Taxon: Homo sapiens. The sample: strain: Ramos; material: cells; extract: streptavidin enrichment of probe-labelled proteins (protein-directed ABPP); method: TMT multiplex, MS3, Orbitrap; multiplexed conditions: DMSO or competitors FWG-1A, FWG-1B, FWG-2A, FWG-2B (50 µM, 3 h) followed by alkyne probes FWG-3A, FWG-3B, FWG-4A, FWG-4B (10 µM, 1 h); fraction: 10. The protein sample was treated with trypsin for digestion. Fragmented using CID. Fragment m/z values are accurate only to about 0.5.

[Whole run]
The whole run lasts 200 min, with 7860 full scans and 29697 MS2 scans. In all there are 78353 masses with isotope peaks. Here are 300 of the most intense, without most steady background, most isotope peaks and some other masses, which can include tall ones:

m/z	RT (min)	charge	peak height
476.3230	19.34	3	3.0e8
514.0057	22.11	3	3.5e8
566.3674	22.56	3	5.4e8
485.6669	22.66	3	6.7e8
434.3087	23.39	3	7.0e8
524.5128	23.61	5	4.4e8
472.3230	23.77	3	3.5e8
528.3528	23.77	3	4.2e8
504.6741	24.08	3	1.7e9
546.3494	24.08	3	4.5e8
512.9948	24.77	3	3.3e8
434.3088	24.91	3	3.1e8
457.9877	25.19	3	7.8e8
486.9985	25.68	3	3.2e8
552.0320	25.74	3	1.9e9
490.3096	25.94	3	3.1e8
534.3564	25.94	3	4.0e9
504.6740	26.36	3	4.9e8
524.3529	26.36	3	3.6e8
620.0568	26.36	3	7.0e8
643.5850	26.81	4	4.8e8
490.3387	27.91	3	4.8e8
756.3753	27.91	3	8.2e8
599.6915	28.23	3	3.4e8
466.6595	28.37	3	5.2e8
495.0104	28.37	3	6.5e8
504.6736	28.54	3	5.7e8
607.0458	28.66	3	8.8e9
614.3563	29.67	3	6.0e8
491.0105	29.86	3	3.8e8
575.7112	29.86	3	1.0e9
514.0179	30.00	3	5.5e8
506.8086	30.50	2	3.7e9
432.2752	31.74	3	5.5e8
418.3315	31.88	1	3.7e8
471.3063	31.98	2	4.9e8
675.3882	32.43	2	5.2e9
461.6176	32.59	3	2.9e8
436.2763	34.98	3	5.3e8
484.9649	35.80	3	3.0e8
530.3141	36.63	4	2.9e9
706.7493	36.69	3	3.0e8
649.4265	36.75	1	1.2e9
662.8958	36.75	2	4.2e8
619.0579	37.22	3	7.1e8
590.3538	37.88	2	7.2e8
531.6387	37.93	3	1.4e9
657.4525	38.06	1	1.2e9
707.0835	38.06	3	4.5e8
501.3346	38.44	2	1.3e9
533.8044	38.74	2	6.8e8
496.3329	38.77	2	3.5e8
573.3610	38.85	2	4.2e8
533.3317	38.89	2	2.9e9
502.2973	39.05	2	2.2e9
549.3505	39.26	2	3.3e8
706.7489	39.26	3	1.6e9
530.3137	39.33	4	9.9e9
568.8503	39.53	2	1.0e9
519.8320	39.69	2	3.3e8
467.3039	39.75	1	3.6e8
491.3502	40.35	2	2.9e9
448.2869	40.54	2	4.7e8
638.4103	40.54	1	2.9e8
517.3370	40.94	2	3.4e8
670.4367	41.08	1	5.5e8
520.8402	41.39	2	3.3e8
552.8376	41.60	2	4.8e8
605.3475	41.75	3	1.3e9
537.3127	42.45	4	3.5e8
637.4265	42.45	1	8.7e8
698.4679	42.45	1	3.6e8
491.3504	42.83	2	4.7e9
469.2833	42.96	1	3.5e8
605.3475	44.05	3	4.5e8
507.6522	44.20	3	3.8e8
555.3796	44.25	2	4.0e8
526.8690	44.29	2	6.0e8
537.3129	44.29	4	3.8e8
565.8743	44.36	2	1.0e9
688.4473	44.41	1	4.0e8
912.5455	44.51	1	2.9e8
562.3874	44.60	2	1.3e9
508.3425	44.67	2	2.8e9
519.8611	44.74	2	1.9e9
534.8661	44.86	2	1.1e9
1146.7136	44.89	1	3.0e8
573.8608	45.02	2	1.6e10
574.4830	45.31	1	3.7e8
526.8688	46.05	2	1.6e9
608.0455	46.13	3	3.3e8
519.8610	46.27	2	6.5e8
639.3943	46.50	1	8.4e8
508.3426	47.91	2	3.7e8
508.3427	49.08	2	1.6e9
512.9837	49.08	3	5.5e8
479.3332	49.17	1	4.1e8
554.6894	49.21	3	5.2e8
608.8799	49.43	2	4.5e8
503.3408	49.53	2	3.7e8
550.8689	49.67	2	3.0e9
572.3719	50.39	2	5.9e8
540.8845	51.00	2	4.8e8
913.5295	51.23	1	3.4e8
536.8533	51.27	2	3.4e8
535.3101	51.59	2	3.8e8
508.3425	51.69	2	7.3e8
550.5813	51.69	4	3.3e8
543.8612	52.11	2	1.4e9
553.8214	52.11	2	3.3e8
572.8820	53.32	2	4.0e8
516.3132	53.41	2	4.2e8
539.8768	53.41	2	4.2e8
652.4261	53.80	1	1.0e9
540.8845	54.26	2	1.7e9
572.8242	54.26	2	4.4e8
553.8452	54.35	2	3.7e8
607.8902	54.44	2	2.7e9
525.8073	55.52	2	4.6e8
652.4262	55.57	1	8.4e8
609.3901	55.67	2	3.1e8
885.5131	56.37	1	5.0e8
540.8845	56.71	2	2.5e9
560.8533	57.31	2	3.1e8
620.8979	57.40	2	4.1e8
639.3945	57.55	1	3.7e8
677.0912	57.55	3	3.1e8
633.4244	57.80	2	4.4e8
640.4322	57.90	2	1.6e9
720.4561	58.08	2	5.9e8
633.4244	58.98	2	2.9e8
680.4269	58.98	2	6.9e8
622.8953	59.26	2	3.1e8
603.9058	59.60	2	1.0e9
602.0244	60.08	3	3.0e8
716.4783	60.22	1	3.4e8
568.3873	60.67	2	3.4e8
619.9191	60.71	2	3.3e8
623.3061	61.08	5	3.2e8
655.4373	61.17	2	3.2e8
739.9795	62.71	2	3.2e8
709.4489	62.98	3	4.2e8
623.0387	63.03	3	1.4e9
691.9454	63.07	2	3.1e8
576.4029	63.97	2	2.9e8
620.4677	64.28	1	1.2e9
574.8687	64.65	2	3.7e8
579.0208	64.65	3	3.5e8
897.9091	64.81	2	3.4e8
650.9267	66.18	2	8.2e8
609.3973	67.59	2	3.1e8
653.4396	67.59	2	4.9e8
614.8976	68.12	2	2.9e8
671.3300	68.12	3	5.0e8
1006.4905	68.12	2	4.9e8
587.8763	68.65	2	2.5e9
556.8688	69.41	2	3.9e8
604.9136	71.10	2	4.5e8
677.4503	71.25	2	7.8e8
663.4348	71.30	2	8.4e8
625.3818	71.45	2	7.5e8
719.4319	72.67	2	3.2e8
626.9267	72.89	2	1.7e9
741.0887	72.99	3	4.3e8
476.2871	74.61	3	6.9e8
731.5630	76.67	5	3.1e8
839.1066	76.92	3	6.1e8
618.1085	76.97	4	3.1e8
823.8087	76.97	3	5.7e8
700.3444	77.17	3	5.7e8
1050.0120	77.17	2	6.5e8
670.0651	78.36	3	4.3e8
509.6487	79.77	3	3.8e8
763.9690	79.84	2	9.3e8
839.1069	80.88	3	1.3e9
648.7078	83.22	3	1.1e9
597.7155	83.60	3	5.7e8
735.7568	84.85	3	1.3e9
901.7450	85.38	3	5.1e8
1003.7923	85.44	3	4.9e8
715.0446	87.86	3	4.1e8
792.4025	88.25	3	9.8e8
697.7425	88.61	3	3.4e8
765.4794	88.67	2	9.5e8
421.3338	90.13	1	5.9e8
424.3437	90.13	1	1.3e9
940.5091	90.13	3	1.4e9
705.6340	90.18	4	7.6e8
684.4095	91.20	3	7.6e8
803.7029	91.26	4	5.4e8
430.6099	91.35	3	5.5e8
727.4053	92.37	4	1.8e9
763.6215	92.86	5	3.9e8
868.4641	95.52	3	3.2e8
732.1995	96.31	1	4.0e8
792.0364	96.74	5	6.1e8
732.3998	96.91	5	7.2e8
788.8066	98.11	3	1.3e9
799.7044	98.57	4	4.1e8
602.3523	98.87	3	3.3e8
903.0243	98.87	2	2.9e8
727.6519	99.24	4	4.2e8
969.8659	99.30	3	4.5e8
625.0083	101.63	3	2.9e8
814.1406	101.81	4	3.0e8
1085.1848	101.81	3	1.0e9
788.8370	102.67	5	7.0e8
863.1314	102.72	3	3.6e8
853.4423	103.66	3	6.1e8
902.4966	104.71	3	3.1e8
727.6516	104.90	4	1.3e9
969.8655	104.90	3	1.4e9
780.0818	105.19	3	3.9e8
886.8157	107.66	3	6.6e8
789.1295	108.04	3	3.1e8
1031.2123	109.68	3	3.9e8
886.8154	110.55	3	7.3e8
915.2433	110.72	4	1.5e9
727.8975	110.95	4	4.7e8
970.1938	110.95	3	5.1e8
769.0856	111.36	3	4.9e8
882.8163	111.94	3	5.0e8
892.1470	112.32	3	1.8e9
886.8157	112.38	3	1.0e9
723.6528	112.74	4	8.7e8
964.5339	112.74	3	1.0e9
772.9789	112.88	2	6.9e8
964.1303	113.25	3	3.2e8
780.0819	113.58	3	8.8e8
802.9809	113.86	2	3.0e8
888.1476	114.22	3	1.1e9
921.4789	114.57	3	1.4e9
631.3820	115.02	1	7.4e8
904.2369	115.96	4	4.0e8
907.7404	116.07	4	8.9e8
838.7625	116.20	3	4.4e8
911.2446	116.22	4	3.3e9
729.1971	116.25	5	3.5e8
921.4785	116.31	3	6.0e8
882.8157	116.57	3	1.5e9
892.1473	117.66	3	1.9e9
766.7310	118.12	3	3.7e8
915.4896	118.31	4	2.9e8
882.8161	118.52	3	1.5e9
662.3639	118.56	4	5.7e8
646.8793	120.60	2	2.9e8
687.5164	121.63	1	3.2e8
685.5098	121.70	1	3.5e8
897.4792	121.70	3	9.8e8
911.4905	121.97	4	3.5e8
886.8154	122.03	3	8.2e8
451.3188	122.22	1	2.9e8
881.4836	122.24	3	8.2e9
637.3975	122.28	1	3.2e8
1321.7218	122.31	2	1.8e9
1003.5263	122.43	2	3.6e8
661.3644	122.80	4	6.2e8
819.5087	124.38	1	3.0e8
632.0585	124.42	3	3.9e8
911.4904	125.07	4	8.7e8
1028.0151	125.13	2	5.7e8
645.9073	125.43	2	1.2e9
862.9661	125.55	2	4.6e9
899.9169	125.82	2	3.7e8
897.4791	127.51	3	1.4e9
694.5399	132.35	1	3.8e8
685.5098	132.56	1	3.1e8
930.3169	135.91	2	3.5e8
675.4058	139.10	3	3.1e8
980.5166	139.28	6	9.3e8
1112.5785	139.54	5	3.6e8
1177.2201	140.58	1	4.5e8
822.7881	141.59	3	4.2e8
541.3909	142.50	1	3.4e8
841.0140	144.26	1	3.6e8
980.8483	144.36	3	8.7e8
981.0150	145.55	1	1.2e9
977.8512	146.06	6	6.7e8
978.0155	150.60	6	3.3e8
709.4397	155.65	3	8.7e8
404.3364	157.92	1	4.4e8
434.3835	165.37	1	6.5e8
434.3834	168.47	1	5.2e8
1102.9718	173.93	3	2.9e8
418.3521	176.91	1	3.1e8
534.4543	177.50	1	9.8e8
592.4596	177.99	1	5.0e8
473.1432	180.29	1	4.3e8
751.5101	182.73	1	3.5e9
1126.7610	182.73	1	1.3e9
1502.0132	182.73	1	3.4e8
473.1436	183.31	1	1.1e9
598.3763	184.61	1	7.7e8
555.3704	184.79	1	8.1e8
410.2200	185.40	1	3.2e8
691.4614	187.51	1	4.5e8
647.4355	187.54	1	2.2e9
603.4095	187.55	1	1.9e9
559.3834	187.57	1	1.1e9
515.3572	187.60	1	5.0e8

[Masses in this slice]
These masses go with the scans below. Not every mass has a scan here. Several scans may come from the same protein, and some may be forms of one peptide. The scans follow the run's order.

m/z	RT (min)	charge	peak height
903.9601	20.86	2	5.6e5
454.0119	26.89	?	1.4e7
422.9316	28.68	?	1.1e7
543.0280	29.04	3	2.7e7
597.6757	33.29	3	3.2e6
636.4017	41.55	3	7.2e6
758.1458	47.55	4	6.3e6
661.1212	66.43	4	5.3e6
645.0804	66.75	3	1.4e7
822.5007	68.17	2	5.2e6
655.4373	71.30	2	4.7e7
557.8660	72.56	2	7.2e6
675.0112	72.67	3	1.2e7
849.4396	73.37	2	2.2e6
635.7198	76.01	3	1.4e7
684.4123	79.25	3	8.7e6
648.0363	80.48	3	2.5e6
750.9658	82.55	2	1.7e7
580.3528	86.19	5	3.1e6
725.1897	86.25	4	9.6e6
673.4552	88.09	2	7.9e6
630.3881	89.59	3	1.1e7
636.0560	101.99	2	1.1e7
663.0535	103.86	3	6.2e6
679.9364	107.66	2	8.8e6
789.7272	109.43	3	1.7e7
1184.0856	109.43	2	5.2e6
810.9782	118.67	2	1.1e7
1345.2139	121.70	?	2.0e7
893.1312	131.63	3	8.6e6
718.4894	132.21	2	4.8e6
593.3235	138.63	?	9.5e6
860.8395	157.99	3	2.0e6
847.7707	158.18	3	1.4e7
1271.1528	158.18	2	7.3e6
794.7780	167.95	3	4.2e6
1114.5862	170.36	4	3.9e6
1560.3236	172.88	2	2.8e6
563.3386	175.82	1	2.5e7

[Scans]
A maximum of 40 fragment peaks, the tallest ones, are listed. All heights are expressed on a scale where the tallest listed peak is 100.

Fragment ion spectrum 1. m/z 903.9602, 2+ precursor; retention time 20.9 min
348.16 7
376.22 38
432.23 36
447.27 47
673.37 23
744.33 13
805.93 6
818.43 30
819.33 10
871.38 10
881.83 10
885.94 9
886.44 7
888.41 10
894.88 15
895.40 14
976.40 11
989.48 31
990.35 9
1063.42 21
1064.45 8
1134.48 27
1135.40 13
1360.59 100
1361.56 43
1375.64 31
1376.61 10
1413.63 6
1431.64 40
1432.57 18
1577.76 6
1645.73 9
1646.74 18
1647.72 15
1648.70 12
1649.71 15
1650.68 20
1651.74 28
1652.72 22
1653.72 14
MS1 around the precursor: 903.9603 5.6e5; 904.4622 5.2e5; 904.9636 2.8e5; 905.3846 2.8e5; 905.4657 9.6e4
Annotation: {"y4": 432.23, "y8": 818.43, "y10": 976.40, "y11": 1063.42, "y12": 1134.48, "y14": 1360.59, "y15": 1431.64, "b1": 376.22, "b2": 447.27, "b4": 673.37, "b5": 744.33, "b7": 888.41, "b8": 989.48, "b12": 1375.64, "y15-H2O": 1413.63, "b7-NH3": 871.38, "a1": 348.16, "precursor-H2O++": 894.88, "y8 iso1": 819.33, "b8 iso1": 990.35, "y11 iso1": 1064.45, "y12 iso1": 1135.40, "y14 iso1": 1361.56, "b12 iso1": 1376.61, "y15 iso1": 1432.57}
Proposed peptide: [TMTpro]-AAPEASGTPSSDAVSR (confidence 0.99)

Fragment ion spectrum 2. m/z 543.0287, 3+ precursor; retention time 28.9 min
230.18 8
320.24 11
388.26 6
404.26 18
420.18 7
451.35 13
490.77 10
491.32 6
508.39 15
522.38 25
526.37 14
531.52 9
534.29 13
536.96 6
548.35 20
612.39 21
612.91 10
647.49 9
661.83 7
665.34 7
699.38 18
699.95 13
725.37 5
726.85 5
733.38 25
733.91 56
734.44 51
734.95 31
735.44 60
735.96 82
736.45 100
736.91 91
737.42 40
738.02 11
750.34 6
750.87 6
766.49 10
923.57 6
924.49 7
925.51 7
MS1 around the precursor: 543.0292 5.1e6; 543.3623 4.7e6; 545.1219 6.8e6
Annotation: {"y1": 451.35, "y3++": 490.77, "y6++": 612.39, "b1": 404.26, "b2": 491.32, "b4": 647.49, "b5-H2O++ or y4-H2O++": 531.52, "y2 or b3": 548.35}
Proposed peptide: [TMTpro]-VSGVK[TMTpro]PK[TMTpro] (confidence 0.90)

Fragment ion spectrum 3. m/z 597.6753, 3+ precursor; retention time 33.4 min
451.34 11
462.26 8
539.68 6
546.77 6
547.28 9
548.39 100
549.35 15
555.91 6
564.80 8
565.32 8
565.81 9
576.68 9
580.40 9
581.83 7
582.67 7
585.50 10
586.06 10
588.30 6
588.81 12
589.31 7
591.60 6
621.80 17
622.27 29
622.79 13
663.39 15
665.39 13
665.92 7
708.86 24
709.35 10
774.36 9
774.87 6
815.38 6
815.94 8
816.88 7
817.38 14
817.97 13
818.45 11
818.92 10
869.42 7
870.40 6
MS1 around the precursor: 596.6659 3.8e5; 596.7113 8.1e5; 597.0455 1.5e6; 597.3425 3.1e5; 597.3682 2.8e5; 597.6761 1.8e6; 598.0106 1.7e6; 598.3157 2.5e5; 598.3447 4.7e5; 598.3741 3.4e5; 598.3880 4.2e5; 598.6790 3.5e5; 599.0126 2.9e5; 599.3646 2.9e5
Annotation: {"y1": 451.34, "y2 or b2": 548.39, "b8++ or y8++": 622.27}
Proposed peptide: [TMTpro]-WGEMPPLQPK[TMTpro] (confidence 0.40)

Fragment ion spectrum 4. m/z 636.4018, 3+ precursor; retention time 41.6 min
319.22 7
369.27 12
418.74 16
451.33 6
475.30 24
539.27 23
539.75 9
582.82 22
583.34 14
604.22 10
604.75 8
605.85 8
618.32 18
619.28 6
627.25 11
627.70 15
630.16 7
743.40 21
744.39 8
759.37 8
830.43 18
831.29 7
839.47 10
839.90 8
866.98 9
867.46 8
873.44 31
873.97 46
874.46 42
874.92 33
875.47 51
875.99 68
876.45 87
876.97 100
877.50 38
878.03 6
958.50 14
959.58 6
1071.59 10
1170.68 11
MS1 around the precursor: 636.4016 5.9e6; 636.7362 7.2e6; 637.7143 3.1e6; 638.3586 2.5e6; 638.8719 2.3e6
Annotation: {"y7": 743.40, "y8": 830.43, "y9": 958.50, "y10": 1071.59, "y11": 1170.68, "b1++": 369.27, "b2++": 418.74, "b3++": 475.30, "b4++": 539.27, "b5++": 582.82, "b11++": 866.98, "y7 iso1": 744.39, "y8 iso1": 831.29, "y9 iso1": 959.58}
Proposed peptide: [TMTpro]-K[TMTpro]VLQSPATTVVR (confidence 0.99)

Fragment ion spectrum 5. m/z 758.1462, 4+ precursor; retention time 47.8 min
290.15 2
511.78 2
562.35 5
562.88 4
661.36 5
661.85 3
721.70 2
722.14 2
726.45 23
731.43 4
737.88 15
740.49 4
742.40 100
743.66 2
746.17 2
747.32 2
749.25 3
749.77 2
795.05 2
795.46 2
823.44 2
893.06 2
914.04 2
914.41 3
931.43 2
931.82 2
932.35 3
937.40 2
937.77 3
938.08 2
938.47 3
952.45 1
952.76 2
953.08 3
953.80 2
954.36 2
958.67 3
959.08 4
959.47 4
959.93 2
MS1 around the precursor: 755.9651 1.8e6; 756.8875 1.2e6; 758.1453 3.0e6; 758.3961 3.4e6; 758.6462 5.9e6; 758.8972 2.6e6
Annotation: {"y6": 795.46, "y7": 932.35, "b1": 737.88}
Proposed peptide: [TMTpro]-K[TMTpro]LTATPTPLGGM[Oxidation]TGFHM[Oxidation]QTEDR (confidence 0.99)

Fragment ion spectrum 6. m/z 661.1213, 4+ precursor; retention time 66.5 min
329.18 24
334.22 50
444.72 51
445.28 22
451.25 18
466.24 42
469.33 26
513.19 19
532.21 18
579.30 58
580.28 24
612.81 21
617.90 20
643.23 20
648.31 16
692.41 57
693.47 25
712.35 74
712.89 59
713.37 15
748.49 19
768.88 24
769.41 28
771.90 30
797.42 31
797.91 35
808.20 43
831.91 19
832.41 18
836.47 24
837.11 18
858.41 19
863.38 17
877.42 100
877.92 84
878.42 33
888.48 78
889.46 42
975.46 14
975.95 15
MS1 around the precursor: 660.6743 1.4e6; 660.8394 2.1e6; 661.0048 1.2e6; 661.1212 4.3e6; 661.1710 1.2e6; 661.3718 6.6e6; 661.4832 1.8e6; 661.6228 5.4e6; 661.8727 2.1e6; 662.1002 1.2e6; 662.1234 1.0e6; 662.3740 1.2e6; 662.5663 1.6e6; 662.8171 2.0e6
Annotation: {"y3": 329.18, "y4": 466.24, "y5": 579.30, "y6": 692.41, "b7++": 513.19, "b9++": 612.81, "b10++": 648.31, "b11++": 712.35, "b12++": 769.41, "b13++": 797.91, "b16++": 975.95, "b19+++": 771.90, "y8++ or b6++": 444.72, "y16++ or b14++": 877.42, "y8 or b6": 888.48, "y5 iso1": 580.28, "y6 iso1": 693.47}
Proposed peptide: [TMTpro]-VLQATAHAQAQLGC[Carbamidomethyl]PVIIHPGR (confidence 0.99)

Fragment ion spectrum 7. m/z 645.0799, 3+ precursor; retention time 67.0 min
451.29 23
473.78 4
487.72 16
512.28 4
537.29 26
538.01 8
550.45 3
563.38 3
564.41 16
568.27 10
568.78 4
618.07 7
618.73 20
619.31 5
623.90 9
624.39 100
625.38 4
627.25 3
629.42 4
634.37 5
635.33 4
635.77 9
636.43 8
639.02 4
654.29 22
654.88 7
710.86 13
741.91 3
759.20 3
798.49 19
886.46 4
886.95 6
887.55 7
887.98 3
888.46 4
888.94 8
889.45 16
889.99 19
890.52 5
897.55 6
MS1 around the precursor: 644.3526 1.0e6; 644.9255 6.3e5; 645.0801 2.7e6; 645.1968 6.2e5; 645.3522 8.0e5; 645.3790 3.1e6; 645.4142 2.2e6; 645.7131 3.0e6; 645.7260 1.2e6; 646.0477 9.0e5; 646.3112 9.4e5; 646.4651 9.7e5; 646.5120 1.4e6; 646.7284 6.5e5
Annotation: {"y1": 451.29, "y2": 550.45, "y4": 798.49, "b5++": 568.27, "b6++": 618.73}
Proposed peptide: [TMTpro]-K[TMTpro]IIGDTFVK[TMTpro] (confidence 0.90)

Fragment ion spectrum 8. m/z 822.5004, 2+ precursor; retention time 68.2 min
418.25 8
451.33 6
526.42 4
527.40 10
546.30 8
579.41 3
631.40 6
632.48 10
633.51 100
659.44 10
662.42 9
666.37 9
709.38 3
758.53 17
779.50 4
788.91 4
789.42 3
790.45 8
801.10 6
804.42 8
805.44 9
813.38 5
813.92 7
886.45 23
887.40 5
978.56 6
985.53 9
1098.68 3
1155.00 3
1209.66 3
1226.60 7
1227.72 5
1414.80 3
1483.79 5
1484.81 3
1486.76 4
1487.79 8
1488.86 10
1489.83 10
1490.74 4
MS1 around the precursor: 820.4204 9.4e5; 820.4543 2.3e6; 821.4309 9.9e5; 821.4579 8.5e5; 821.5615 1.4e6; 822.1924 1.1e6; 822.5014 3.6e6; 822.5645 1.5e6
Annotation: {"y1": 451.33, "y2": 579.41, "y3": 666.37, "y5": 886.45, "y6": 985.53, "y7": 1098.68, "y8": 1226.60, "b1": 418.25, "b2": 546.30, "b3": 659.44, "b4": 758.53, "b6": 978.56, "y8-NH3": 1209.66, "a3": 631.40, "precursor-H2O++": 813.38, "y5 iso1": 887.40, "y8 iso1": 1227.72}
Proposed peptide: [TMTpro]-IQLVGYSQK[TMTpro] (confidence 0.99)

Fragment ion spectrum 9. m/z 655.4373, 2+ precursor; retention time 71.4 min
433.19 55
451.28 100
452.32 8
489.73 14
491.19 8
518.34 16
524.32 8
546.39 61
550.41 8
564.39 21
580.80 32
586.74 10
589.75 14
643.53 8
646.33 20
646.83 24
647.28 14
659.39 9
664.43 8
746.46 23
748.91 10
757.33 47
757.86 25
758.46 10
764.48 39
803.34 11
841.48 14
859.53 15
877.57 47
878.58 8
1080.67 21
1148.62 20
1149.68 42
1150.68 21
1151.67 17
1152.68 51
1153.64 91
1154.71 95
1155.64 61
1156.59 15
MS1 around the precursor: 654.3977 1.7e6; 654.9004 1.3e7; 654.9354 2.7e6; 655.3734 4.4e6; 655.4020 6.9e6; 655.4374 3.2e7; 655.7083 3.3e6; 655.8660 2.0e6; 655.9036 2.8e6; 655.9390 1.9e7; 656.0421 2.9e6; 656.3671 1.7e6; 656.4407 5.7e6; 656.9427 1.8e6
Annotation: {"y1": 451.28, "y2": 564.39, "y4": 764.48, "b4": 659.39, "b5": 746.46, "b6": 859.53, "b6-H2O": 841.48, "a3": 518.34, "b3 or y2-H2O": 546.39, "precursor-H2O++": 646.33, "y1 iso1": 452.32}
Proposed peptide: [TMTpro]-LAGLSLK[TMTpro] (confidence 0.95)

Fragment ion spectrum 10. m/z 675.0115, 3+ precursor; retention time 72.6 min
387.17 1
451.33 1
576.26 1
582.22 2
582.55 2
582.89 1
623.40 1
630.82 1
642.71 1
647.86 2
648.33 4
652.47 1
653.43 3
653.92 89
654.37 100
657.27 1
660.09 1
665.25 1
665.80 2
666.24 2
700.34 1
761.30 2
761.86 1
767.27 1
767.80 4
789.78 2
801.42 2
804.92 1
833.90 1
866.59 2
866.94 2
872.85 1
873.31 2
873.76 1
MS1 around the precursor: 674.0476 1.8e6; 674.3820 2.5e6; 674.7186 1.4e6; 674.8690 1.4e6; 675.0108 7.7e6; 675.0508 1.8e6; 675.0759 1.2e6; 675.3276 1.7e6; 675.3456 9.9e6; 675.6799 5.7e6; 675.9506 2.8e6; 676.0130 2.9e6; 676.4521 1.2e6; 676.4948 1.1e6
Annotation: -
Proposed peptide: unidentified

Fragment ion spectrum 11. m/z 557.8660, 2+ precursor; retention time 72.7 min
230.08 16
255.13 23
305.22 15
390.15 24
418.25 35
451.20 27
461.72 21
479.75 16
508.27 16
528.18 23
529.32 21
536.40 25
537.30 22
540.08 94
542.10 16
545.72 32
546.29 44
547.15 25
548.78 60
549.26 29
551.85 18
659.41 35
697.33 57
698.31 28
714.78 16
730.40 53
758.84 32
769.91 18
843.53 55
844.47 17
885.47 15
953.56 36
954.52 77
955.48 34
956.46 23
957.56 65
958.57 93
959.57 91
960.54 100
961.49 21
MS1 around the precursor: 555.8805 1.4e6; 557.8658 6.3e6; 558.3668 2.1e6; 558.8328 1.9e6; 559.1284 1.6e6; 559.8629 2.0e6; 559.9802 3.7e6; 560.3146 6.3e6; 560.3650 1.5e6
Annotation: {"y7": 697.33, "b1": 418.25, "b3": 546.29, "b4": 659.41, "b5": 730.40, "b6": 843.53, "y2-NH3": 255.13, "a1": 390.15, "precursor-H2O++": 548.78, "y7 iso1": 698.31, "b6 iso1": 844.47}
Proposed peptide: [TMTpro]-LGALALPR (confidence 0.75); else [TMTpro]-LAGLALPR (confidence 0.20)
Another sequence also explains some of the peaks.

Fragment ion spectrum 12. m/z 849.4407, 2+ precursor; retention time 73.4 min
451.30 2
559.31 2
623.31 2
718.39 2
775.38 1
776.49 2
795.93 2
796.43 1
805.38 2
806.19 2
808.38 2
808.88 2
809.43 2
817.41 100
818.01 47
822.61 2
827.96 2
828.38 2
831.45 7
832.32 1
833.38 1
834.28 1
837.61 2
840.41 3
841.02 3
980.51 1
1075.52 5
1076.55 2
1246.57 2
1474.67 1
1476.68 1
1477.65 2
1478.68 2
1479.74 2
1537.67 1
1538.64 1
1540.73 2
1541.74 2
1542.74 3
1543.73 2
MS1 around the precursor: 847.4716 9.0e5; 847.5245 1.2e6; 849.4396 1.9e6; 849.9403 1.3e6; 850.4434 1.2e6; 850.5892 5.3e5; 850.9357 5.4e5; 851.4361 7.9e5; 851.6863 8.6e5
Annotation: {"y5": 718.39, "y6": 831.45, "y8": 1075.52, "y10": 1246.57, "b3": 623.31, "b6": 980.51, "precursor-H2O++": 840.41, "y6 iso1": 832.32, "y8 iso1": 1076.55}
Proposed peptide: [TMTpro]-M[Oxidation]GNPFLTQWQR (confidence 0.90)

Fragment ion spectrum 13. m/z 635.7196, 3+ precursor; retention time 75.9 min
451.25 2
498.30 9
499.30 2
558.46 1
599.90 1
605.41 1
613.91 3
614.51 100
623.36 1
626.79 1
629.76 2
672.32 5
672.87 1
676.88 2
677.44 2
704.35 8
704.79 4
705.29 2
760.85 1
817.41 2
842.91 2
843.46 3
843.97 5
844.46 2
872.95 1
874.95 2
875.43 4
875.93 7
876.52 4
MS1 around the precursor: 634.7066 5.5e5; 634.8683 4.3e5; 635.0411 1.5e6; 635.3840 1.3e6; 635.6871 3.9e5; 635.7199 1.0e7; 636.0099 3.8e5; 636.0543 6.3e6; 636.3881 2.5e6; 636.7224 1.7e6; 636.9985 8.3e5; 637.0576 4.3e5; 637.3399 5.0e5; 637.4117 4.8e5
Annotation: {"y4": 498.30, "y9++": 676.88, "b7++": 704.35, "y4 iso1": 499.30}
Proposed peptide: [TMTpro]-M[Oxidation]TPPIK[TMTpro]DLLPR (confidence 0.90)

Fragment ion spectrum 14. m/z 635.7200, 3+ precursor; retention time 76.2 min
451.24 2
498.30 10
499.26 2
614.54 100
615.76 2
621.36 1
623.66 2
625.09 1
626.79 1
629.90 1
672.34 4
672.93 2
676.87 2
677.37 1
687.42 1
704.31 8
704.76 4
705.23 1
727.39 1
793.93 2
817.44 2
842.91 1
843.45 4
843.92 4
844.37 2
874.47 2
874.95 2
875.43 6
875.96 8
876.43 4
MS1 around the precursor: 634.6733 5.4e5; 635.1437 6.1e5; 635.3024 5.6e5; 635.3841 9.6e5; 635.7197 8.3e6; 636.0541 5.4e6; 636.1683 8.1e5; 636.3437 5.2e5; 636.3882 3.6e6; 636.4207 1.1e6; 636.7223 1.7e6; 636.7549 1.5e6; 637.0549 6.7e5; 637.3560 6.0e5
The same precursor as scan 13 and at about the same time. The peaks in common include that scan's b7++, y4 and y9++.
Annotation: {"y4": 498.30, "y9++": 676.87, "b7++": 704.31, "y4 iso1": 499.26}
Proposed peptide: [TMTpro]-M[Oxidation]TPPIK[TMTpro]DLLPR (confidence 0.90)

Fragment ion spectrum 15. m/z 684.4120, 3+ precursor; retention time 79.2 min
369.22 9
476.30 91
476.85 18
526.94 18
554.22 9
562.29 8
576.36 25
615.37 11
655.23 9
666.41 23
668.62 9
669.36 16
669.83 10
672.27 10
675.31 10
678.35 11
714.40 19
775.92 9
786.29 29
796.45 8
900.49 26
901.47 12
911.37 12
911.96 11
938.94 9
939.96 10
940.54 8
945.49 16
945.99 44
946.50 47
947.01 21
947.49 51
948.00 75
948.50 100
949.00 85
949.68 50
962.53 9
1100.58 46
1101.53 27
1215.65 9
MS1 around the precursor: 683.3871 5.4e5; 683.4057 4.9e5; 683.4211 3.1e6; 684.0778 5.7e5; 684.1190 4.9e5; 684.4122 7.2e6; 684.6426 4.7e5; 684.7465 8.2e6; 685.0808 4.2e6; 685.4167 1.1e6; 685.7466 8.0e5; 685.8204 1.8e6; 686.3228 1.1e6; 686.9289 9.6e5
Annotation: {"y6": 615.37, "y7": 714.40, "y8": 900.49, "y10": 1100.58, "y11": 1215.65, "b1++": 369.22, "b3++": 476.30, "b4++": 526.94, "b5++": 576.36, "b6++": 669.36, "b8++": 775.92, "b12++": 938.94, "precursor-H2O+++": 678.35, "y8 iso1": 901.47, "y10 iso1": 1101.53}
Proposed peptide: [TMTpro]-K[TMTpro]VDTVWVNVGGLR (confidence 0.99)

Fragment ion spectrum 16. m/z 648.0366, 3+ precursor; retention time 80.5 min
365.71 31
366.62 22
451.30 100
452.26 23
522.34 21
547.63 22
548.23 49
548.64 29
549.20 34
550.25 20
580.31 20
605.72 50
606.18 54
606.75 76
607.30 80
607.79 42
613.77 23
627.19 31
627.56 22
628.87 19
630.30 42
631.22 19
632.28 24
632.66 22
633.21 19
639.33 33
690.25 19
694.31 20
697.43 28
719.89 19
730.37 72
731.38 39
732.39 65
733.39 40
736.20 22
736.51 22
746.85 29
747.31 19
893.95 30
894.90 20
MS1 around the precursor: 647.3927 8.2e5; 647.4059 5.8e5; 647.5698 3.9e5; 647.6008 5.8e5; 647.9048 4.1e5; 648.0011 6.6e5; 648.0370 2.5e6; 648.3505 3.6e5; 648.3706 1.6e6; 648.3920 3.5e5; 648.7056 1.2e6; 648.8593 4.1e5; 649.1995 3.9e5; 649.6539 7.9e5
Annotation: {"y1": 451.30, "y2": 548.23, "y4": 732.39, "y8++": 606.75, "y10++": 719.89, "b8++": 605.72, "b9-H2O++": 632.28, "y1 iso1": 452.26, "y4 iso1": 733.39}
Proposed peptide: [TMTpro]-QAARNSDYAIPK[TMTpro] (confidence 0.45)

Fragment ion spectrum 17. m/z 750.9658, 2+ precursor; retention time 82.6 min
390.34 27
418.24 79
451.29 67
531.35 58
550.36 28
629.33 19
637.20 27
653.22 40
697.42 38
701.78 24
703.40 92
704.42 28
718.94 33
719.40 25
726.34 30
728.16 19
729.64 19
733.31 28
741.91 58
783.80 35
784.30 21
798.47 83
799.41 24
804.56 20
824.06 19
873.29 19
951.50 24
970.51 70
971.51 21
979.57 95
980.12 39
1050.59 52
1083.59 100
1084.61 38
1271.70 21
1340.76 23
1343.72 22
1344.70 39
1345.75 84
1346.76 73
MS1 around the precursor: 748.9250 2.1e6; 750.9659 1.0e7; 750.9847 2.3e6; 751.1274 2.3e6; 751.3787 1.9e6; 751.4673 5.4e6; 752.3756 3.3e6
Relative to scan 7, this peptide measures about 432.30 Da lighter. The peaks in common include that scan's y1, y2 and y4.
Annotation: {"y1": 451.29, "y2": 550.36, "y3": 697.42, "y4": 798.47, "y6": 970.51, "y7": 1083.59, "b1": 418.24, "b2": 531.35, "b4": 703.40, "b5": 804.56, "b6": 951.50, "b7": 1050.59, "a1": 390.34, "precursor-H2O++": 741.91, "b4 iso1": 704.42, "y4 iso1": 799.41, "y6 iso1": 971.51, "y7 iso1": 1084.61}
Proposed peptide: [TMTpro]-IIGDTFVK[TMTpro] (confidence 0.99)

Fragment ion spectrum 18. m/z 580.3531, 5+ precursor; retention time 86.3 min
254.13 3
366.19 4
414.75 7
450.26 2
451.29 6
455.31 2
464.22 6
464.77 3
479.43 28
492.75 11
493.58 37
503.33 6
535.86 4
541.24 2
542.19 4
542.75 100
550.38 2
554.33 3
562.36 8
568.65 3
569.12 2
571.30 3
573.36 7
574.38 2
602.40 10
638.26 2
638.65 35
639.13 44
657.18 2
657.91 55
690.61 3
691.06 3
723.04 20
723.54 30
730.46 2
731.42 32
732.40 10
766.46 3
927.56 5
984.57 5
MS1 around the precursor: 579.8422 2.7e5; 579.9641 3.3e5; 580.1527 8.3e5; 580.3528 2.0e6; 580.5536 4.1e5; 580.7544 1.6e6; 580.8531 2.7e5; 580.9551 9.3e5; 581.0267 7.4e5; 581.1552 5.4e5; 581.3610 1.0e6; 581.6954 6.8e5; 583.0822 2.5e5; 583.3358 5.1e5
Annotation: {"y1": 451.29, "y11+++": 639.13, "y12+++": 657.91, "y14+++": 723.54, "b2": 503.33, "b3": 602.40, "b4": 731.42, "b6": 927.56, "y5++ or b7++": 492.75, "b4 iso1": 732.40}
Proposed peptide: [TMTpro]-VVVEPVGPVGFK[TMTpro]PETFRK[TMTpro] (confidence 0.99)

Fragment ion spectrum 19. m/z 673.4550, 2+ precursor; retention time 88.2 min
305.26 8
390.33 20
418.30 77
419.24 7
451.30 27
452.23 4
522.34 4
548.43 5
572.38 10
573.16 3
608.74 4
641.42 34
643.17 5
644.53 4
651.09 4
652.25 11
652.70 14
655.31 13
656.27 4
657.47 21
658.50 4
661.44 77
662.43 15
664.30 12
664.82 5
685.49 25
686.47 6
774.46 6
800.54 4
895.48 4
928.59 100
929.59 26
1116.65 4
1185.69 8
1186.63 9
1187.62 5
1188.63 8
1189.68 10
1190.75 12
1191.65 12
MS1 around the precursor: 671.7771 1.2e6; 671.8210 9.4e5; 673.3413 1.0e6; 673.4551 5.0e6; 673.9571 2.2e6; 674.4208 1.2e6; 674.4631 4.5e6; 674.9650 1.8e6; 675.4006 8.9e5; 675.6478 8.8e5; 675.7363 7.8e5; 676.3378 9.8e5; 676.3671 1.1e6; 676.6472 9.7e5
Annotation: {"y1": 451.30, "y3": 661.44, "y4": 774.46, "y6": 928.59, "b1": 418.30, "b3": 572.38, "b4": 685.49, "b6": 895.48, "y3-NH3": 644.53, "a1": 390.33, "a4": 657.47, "precursor-H2O++": 664.30, "b1 iso1": 419.24, "y1 iso1": 452.23, "y3 iso1": 662.43, "b4 iso1": 686.47, "y6 iso1": 929.59}
Proposed peptide: [TMTpro]-LPGIPIK[TMTpro] (confidence 0.60)

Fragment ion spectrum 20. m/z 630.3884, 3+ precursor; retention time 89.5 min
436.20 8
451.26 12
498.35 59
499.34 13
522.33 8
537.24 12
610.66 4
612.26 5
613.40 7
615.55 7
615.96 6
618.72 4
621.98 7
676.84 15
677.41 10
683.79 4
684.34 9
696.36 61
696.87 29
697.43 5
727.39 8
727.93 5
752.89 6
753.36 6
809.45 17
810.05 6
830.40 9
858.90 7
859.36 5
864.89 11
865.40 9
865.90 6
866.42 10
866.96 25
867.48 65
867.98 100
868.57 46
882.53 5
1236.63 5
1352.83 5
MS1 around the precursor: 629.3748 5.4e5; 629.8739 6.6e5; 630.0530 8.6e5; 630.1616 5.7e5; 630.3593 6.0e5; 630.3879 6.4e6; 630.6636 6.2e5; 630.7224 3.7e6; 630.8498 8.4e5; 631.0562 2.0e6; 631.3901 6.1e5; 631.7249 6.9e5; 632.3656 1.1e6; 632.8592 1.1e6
Compared with scan 13, the neutral mass is about 15.99 Da lighter. Recurring here: that scan's y4 and y9++. Shifted by that mass, divided by the ion's charge: that scan's b7++ to 696.36.
Annotation: {"y4": 498.35, "y5": 613.40, "y9": 1352.83, "y9++": 676.84, "y10++": 727.39, "b1": 436.20, "b2": 537.24, "b7++": 696.36, "b8++": 752.89, "b9++": 809.45, "y4 iso1": 499.34}
Proposed peptide: [TMTpro]-MTPPIK[TMTpro]DLLPR (confidence 0.99)

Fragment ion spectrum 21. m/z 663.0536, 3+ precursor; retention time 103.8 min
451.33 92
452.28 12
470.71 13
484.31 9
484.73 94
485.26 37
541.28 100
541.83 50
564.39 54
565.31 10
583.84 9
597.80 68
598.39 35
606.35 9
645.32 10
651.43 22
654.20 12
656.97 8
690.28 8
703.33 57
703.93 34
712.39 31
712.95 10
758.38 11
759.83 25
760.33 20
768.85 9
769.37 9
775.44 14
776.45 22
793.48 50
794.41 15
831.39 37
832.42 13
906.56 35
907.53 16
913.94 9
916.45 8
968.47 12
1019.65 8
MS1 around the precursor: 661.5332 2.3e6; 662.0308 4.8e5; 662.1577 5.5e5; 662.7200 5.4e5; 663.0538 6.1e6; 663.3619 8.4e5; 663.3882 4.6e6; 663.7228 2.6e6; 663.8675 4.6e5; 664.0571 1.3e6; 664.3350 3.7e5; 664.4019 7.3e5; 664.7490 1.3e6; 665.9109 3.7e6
Annotation: {"y1": 451.33, "y2": 564.39, "y4": 793.48, "y5": 906.56, "y6": 1019.65, "b4": 831.39, "b5": 968.47, "b5++": 484.73, "b6++": 541.28, "b7++": 597.80, "b9++": 712.39, "b10++": 769.37, "y4-NH3": 776.45, "b9-H2O++": 703.33, "y4-H2O or y10-H2O++": 775.44, "precursor-H2O+++": 656.97, "y1 iso1": 452.28, "y2 iso1": 565.31, "y4 iso1": 794.41, "b4 iso1": 832.42, "y5 iso1": 907.53}
Proposed peptide: [TMTpro]-DTYFHLLQTLK[TMTpro] (confidence 0.99)

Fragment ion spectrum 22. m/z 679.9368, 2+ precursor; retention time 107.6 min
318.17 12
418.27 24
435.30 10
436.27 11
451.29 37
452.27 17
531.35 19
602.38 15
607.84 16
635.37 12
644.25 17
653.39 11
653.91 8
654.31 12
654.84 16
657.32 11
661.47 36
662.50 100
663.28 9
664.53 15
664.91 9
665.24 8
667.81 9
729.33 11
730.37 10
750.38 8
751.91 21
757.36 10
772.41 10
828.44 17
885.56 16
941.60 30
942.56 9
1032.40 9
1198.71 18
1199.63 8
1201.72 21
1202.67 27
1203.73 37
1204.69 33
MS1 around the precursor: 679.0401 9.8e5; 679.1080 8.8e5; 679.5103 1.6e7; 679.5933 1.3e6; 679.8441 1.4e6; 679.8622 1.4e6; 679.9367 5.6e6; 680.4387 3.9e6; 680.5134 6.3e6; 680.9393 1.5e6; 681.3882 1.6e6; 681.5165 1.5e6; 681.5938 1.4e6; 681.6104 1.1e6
Annotation: {"y6": 644.25, "y7": 757.36, "y8": 828.44, "y9": 941.60, "b1": 418.27, "b2": 531.35, "b3": 602.38, "b5": 772.41, "b6": 885.56, "y9 iso1": 942.56}
Proposed peptide: [TMTpro]-LLALGLVAER (confidence 0.99)

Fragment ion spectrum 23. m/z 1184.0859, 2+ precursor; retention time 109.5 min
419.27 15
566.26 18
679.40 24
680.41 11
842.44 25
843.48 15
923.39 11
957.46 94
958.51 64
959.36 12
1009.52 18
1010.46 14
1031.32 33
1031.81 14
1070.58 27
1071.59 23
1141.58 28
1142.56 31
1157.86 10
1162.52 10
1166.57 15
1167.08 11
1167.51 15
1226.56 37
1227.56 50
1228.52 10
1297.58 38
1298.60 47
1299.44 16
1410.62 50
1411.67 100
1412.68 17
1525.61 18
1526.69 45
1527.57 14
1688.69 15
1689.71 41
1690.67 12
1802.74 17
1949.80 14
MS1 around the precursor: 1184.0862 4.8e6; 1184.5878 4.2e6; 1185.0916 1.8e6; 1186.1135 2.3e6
Annotation: {"y9": 1009.52, "y11": 1226.56, "y12": 1297.58, "y13": 1410.62, "y14": 1525.61, "y15": 1688.69, "b1": 419.27, "b2": 566.26, "b3": 679.40, "b4": 842.44, "b5": 957.46, "b6": 1070.58, "b7": 1141.58, "b3 iso1": 680.41, "b4 iso1": 843.48, "b5 iso1": 958.51, "y9 iso1": 1010.46, "b6 iso1": 1071.59}
Proposed peptide: [TMTpro]-NFLYDIAGC[Carbamidomethyl]SGTFTVQNR (confidence 0.90)

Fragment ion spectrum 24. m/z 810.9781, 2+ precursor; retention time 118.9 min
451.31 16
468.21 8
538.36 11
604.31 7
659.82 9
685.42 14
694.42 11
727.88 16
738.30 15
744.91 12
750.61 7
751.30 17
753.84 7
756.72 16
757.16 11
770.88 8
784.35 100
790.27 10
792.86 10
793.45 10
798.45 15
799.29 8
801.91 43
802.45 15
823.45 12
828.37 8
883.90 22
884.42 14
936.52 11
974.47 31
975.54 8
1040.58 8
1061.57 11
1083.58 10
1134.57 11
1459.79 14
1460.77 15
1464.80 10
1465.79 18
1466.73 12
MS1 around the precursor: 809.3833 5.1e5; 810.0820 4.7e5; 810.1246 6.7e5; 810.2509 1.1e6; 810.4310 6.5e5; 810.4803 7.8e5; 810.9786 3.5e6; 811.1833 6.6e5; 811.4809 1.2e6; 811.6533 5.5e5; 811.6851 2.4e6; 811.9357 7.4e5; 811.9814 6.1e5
Annotation: {"y1": 451.31, "y3": 685.42, "y4": 798.45, "b3": 694.42, "b4": 823.45, "b5": 936.52, "precursor-H2O++": 801.91, "y4 iso1": 799.29}
Proposed peptide: [TMTpro]-ILYELSM[Oxidation]K[TMTpro] (confidence 0.95)

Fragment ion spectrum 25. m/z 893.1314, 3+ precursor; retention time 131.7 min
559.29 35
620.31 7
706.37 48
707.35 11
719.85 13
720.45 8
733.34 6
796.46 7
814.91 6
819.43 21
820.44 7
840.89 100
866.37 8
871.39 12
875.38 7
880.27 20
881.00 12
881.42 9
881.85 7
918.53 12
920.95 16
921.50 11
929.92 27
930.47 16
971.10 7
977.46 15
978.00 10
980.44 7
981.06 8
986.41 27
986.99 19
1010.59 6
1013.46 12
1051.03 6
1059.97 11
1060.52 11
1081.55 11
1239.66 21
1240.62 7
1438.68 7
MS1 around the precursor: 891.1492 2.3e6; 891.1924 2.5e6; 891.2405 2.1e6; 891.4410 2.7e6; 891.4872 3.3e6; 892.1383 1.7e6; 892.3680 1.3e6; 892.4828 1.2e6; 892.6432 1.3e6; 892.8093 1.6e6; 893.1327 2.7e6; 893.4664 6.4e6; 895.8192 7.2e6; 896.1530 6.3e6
Annotation: {"y5": 559.29, "y6": 706.37, "y7": 819.43, "y8": 918.53, "y12": 1438.68, "y12++": 719.85, "b4": 796.46, "b6": 1010.59, "b7": 1081.55, "b9": 1239.66, "b9++": 620.31, "b13++": 880.27, "b14++": 929.92, "b15++": 986.41, "b16++": 1059.97, "b11-H2O++": 733.34, "b12-H2O++": 814.91, "b13-H2O++": 871.39, "b14-H2O++": 920.95, "b15-H2O++": 977.46, "b16-H2O++": 1051.03, "y6 iso1": 707.35, "y7 iso1": 820.44, "b9 iso1": 1240.62}
Proposed peptide: [TMTpro]-LQSYVDAGTPM[Oxidation]YLVIFPEGTR (confidence 0.90)

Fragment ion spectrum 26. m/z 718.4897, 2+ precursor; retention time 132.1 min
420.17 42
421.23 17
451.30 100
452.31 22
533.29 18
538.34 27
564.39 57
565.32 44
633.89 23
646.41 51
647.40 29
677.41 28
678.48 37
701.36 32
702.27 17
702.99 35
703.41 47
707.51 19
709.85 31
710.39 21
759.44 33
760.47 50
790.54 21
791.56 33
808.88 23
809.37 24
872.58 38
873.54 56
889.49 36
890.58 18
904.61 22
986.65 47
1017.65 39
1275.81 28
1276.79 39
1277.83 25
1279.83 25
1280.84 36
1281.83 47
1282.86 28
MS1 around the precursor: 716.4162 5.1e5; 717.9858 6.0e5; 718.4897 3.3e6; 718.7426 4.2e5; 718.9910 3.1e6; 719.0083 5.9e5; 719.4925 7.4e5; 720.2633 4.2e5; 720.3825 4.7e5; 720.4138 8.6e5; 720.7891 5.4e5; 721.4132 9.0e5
Annotation: {"y1": 451.30, "y2": 564.39, "y3": 677.41, "y4": 790.54, "b1": 420.17, "b2": 533.29, "b3": 646.41, "b4": 759.44, "b5": 872.58, "precursor-H2O++": 709.85, "b1 iso1": 421.23, "y1 iso1": 452.31, "b3 iso1": 647.40}
Proposed peptide: [TMTpro]-DLLLLLK[TMTpro] (confidence 0.80); else [TMTpro]-DLILLIK[TMTpro] (confidence 0.10); else [TMTpro]-DILLILK[TMTpro] (confidence 0.10)
These differ only by I and L, which have the same mass.

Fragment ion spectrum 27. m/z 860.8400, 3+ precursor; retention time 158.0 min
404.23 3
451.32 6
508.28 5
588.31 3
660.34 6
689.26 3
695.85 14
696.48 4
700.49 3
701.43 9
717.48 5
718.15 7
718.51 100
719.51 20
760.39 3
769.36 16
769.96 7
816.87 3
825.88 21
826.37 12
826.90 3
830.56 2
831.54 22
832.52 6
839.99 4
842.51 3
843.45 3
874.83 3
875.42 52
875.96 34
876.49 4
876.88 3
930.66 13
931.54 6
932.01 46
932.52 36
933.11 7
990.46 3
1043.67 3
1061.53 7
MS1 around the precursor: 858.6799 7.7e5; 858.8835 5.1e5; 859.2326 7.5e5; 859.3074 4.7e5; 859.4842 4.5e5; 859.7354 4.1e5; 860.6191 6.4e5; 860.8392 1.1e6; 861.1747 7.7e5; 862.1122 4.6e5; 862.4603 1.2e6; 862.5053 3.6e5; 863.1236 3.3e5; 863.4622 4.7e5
Annotation: {"y1": 451.32, "y2": 508.28, "y4": 718.51, "y5": 831.54, "y6": 930.66, "y7": 1043.67, "b1": 404.23, "b3": 588.31, "b4": 701.43, "b6": 990.46, "b7": 1061.53, "b12++": 695.85, "b13++": 769.36, "b14++": 825.88, "b15++": 875.42, "b16++": 932.01, "y4-H2O": 700.49, "b5-H2O": 843.45, "b14-H2O++": 816.87, "y4 iso1": 719.51, "y5 iso1": 832.52}
Proposed peptide: [TMTpro]-VALIC[Carbamidomethyl]EASGGGAFLVLPLGK[TMTpro] (confidence 0.99)

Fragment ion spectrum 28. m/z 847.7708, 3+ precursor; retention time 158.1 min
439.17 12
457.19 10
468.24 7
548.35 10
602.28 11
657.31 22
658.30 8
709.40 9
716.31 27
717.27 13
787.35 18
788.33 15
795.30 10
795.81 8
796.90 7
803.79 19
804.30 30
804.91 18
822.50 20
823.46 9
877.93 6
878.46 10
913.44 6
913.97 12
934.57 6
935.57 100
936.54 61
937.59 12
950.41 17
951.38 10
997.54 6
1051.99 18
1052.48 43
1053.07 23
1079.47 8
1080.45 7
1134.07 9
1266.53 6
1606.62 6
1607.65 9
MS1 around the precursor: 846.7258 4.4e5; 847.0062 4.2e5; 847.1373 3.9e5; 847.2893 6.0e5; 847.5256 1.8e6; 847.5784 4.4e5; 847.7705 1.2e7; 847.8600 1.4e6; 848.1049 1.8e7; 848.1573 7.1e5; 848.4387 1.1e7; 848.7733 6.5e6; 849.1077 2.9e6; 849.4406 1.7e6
Annotation: {"y3": 439.17, "y4": 602.28, "y5": 716.31, "y6": 787.35, "y7": 950.41, "y8": 1079.47, "y13": 1606.62, "y13++": 804.30, "b4": 709.40, "b5": 822.50, "b6": 935.57, "b6++": 468.24, "b13++": 878.46, "b14++": 913.97, "b16++": 1052.48, "b17++": 1134.07, "y13-NH3++ or y13-H2O++": 795.30, "y5 iso1": 717.27, "b5 iso1": 823.46, "b6 iso1": 936.54, "y7 iso1": 951.38}
Proposed peptide: [TMTpro]-AIGYLIPLMDAEYANYYTR (confidence 0.99)

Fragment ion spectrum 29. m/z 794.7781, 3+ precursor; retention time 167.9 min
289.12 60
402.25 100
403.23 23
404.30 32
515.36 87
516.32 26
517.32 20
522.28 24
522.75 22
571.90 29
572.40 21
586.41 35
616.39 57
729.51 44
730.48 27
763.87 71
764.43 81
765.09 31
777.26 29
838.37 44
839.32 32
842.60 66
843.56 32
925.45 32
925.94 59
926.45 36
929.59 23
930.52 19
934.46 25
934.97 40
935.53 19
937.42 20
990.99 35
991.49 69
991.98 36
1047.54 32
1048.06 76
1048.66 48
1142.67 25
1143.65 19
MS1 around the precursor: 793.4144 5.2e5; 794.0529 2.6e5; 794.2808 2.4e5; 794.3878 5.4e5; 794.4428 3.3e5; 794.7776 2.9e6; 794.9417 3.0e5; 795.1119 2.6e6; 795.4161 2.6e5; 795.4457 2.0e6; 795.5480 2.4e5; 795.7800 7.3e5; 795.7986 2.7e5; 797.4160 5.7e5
Annotation: {"y2": 289.12, "y3": 402.25, "y4": 515.36, "y5": 586.41, "y7": 838.37, "y8": 937.42, "b1": 404.30, "b3": 616.39, "b4": 729.51, "b5": 842.60, "b6": 929.59, "b8++": 522.28, "b9": 1142.67, "b9++": 571.90, "b16++": 934.97, "b17++": 991.49, "b18++": 1048.06, "b16-H2O++": 925.45, "y3 iso1": 403.23, "y4 iso1": 516.32, "b4 iso1": 730.48, "b5 iso1": 843.56, "b9 iso1": 1143.65}
Proposed peptide: [TMTpro]-VLVLLSGGVDSTVC[Trioxidation]TALLNR (confidence 0.85)

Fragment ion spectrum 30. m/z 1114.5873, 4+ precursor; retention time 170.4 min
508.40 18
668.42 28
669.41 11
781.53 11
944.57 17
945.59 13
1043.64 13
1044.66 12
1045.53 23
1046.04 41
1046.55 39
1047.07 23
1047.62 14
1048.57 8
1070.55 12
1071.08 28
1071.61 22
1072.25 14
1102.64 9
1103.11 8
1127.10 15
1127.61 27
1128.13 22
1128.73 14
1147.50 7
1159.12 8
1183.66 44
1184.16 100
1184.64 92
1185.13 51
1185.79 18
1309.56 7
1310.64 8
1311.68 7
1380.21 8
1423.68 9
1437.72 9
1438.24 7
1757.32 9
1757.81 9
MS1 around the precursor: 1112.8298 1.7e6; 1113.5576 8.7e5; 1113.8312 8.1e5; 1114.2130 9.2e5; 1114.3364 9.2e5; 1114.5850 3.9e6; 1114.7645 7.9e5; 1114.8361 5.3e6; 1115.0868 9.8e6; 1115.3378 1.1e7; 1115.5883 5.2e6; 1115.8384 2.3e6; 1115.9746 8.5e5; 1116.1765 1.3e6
Annotation: {"y2": 508.40, "y3": 668.42, "y4": 781.53, "y5": 944.57, "y6": 1043.64, "y15++": 1045.53, "b17++": 1070.55, "b18++": 1127.10, "b19++": 1183.66, "y3 iso1": 669.41, "y5 iso1": 945.59}
Proposed peptide: [TMTpro]-HLEEPLSLQELDTSSGVLLPFFDPDTNIVYLC[Carbamidomethyl]GK[TMTpro] (confidence 0.60)

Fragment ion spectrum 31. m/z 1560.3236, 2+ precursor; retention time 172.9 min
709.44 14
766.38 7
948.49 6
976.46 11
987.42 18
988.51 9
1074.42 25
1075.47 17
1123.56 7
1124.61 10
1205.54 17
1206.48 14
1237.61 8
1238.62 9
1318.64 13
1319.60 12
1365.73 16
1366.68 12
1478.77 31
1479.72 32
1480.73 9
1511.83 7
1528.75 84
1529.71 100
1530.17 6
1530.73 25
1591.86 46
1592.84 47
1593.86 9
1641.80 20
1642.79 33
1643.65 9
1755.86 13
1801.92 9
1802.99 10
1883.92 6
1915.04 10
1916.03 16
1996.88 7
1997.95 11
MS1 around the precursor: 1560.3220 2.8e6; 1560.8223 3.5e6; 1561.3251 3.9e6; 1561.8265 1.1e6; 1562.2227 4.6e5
Annotation: {"y8": 987.42, "y9": 1074.42, "y10": 1205.54, "y11": 1318.64, "y13": 1528.75, "y14": 1641.80, "y17": 1996.88, "b4": 709.44, "b5": 766.38, "b7": 976.46, "b8": 1123.56, "b9": 1237.61, "b10": 1365.73, "b11": 1478.77, "b12": 1591.86, "b14": 1801.92, "b15": 1915.04, "y13-NH3": 1511.83, "a7": 948.49, "y8 iso1": 988.51, "y9 iso1": 1075.47, "y10 iso1": 1206.48, "y11 iso1": 1319.60, "b10 iso1": 1366.68, "b11 iso1": 1479.72, "b12 iso1": 1592.84, "b14 iso1": 1802.99}
Proposed peptide: [TMTpro]-EFGAGPLFNQILPLLMSPTLEDQER (confidence 0.99)

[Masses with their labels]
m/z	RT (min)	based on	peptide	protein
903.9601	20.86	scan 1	[TMTpro]-AAPEASGTPSSDAVSR	CORO1A
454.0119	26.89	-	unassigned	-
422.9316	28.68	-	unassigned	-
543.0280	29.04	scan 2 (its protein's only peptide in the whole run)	[TMTpro]-VSGVK[TMTpro]PK[TMTpro]	TDP1 (rests on one peptide)
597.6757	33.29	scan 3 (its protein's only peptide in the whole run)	[TMTpro]-WGEMPPLQPK[TMTpro] (only a guess)	TAF11L2 (or a close relative), if the peptide is right (rests on one peptide)
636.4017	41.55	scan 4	[TMTpro]-K[TMTpro]VLQSPATTVVR	PNPT1
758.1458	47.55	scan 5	[TMTpro]-K[TMTpro]LTATPTPLGGM[Oxidation]TGFHM[Oxidation]QTEDR	SF3B1
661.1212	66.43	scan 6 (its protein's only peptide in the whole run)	[TMTpro]-VLQATAHAQAQLGC[Carbamidomethyl]PVIIHPGR	PTER (rests on one peptide)
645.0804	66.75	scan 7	[TMTpro]-K[TMTpro]IIGDTFVK[TMTpro]	GMPS
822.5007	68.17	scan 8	[TMTpro]-IQLVGYSQK[TMTpro]	INTS9
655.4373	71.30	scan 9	[TMTpro]-LAGLSLK[TMTpro]	DCTN4 (or a close relative)
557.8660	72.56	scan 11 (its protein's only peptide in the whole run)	[TMTpro]-LGALALPR (uncertain)	SAMD1, if the peptide is right (rests on one peptide)
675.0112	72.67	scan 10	unassigned	-
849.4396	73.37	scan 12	[TMTpro]-M[Oxidation]GNPFLTQWQR	GRK2
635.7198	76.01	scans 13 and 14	[TMTpro]-M[Oxidation]TPPIK[TMTpro]DLLPR	SF3B1
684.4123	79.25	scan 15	[TMTpro]-K[TMTpro]VDTVWVNVGGLR	THUMPD3
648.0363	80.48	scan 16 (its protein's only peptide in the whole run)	[TMTpro]-QAARNSDYAIPK[TMTpro] (only a guess)	ATP11A, if the peptide is right (rests on one peptide)
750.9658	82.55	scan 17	[TMTpro]-IIGDTFVK[TMTpro]	GMPS
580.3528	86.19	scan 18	[TMTpro]-VVVEPVGPVGFK[TMTpro]PETFRK[TMTpro]	MRPL37
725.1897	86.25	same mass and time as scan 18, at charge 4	[TMTpro]-VVVEPVGPVGFK[TMTpro]PETFRK[TMTpro]	MRPL37
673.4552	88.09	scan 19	[TMTpro]-LPGIPIK[TMTpro] (uncertain)	PNPT1, if the peptide is right
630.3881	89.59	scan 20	[TMTpro]-MTPPIK[TMTpro]DLLPR	SF3B1
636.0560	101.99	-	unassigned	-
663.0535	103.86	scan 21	[TMTpro]-DTYFHLLQTLK[TMTpro]	FANCG
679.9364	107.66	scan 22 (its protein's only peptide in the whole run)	[TMTpro]-LLALGLVAER	TIMELESS (rests on one peptide)
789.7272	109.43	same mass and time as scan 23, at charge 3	[TMTpro]-NFLYDIAGC[Carbamidomethyl]SGTFTVQNR	GMPS
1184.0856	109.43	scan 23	[TMTpro]-NFLYDIAGC[Carbamidomethyl]SGTFTVQNR	GMPS
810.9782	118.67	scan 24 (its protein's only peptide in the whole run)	[TMTpro]-ILYELSM[Oxidation]K[TMTpro]	PIPOX (rests on one peptide)
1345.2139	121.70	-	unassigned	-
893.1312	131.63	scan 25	[TMTpro]-LQSYVDAGTPM[Oxidation]YLVIFPEGTR	AGPAT5
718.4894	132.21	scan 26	[TMTpro]-DLLLLLK[TMTpro] (I or L uncertain)	FANCG (or a close relative)
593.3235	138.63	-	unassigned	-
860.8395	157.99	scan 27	[TMTpro]-VALIC[Carbamidomethyl]EASGGGAFLVLPLGK[TMTpro]	CORO1A
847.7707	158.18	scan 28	[TMTpro]-AIGYLIPLMDAEYANYYTR	SF3B1
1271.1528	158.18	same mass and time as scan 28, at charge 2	[TMTpro]-AIGYLIPLMDAEYANYYTR	SF3B1
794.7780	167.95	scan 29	[TMTpro]-VLVLLSGGVDSTVC[Trioxidation]TALLNR	GMPS
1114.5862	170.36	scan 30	[TMTpro]-HLEEPLSLQELDTSSGVLLPFFDPDTNIVYLC[Carbamidomethyl]GK[TMTpro] (uncertain)	CORO1A, if the peptide is right
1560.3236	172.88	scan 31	[TMTpro]-EFGAGPLFNQILPLLMSPTLEDQER	SF3B1
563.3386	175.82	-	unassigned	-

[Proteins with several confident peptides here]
- Scans 1 and 27: 2 peptides of Coronin-1A (CORO1A, P31146). These scans cover residues 47-66 and 417-432 of its 461 residues. Scan 30 may belong here too.
- Scans 5, 13, 14, 20, 28 and 31: 4 peptides of Splicing factor 3B subunit 1 (SF3B1, O75533). These scans cover residues 430-451, 525-549, 749-767 and 1009-1019 of its 1304 residues.
- Scans 7, 17, 23 and 29: 4 peptides of GMP synthase [glutamine-hydrolyzing] (GMPS, P49915). These scans cover residues 205-222, 239-258 and 338-346 of its 693 residues.
- Scans 21 and 26: 2 peptides of Fanconi anemia group G protein (FANCG, O15287). These scans cover residues 176-182 and 549-559 of its 622 residues. 1 of the peptides could also come from a close relative.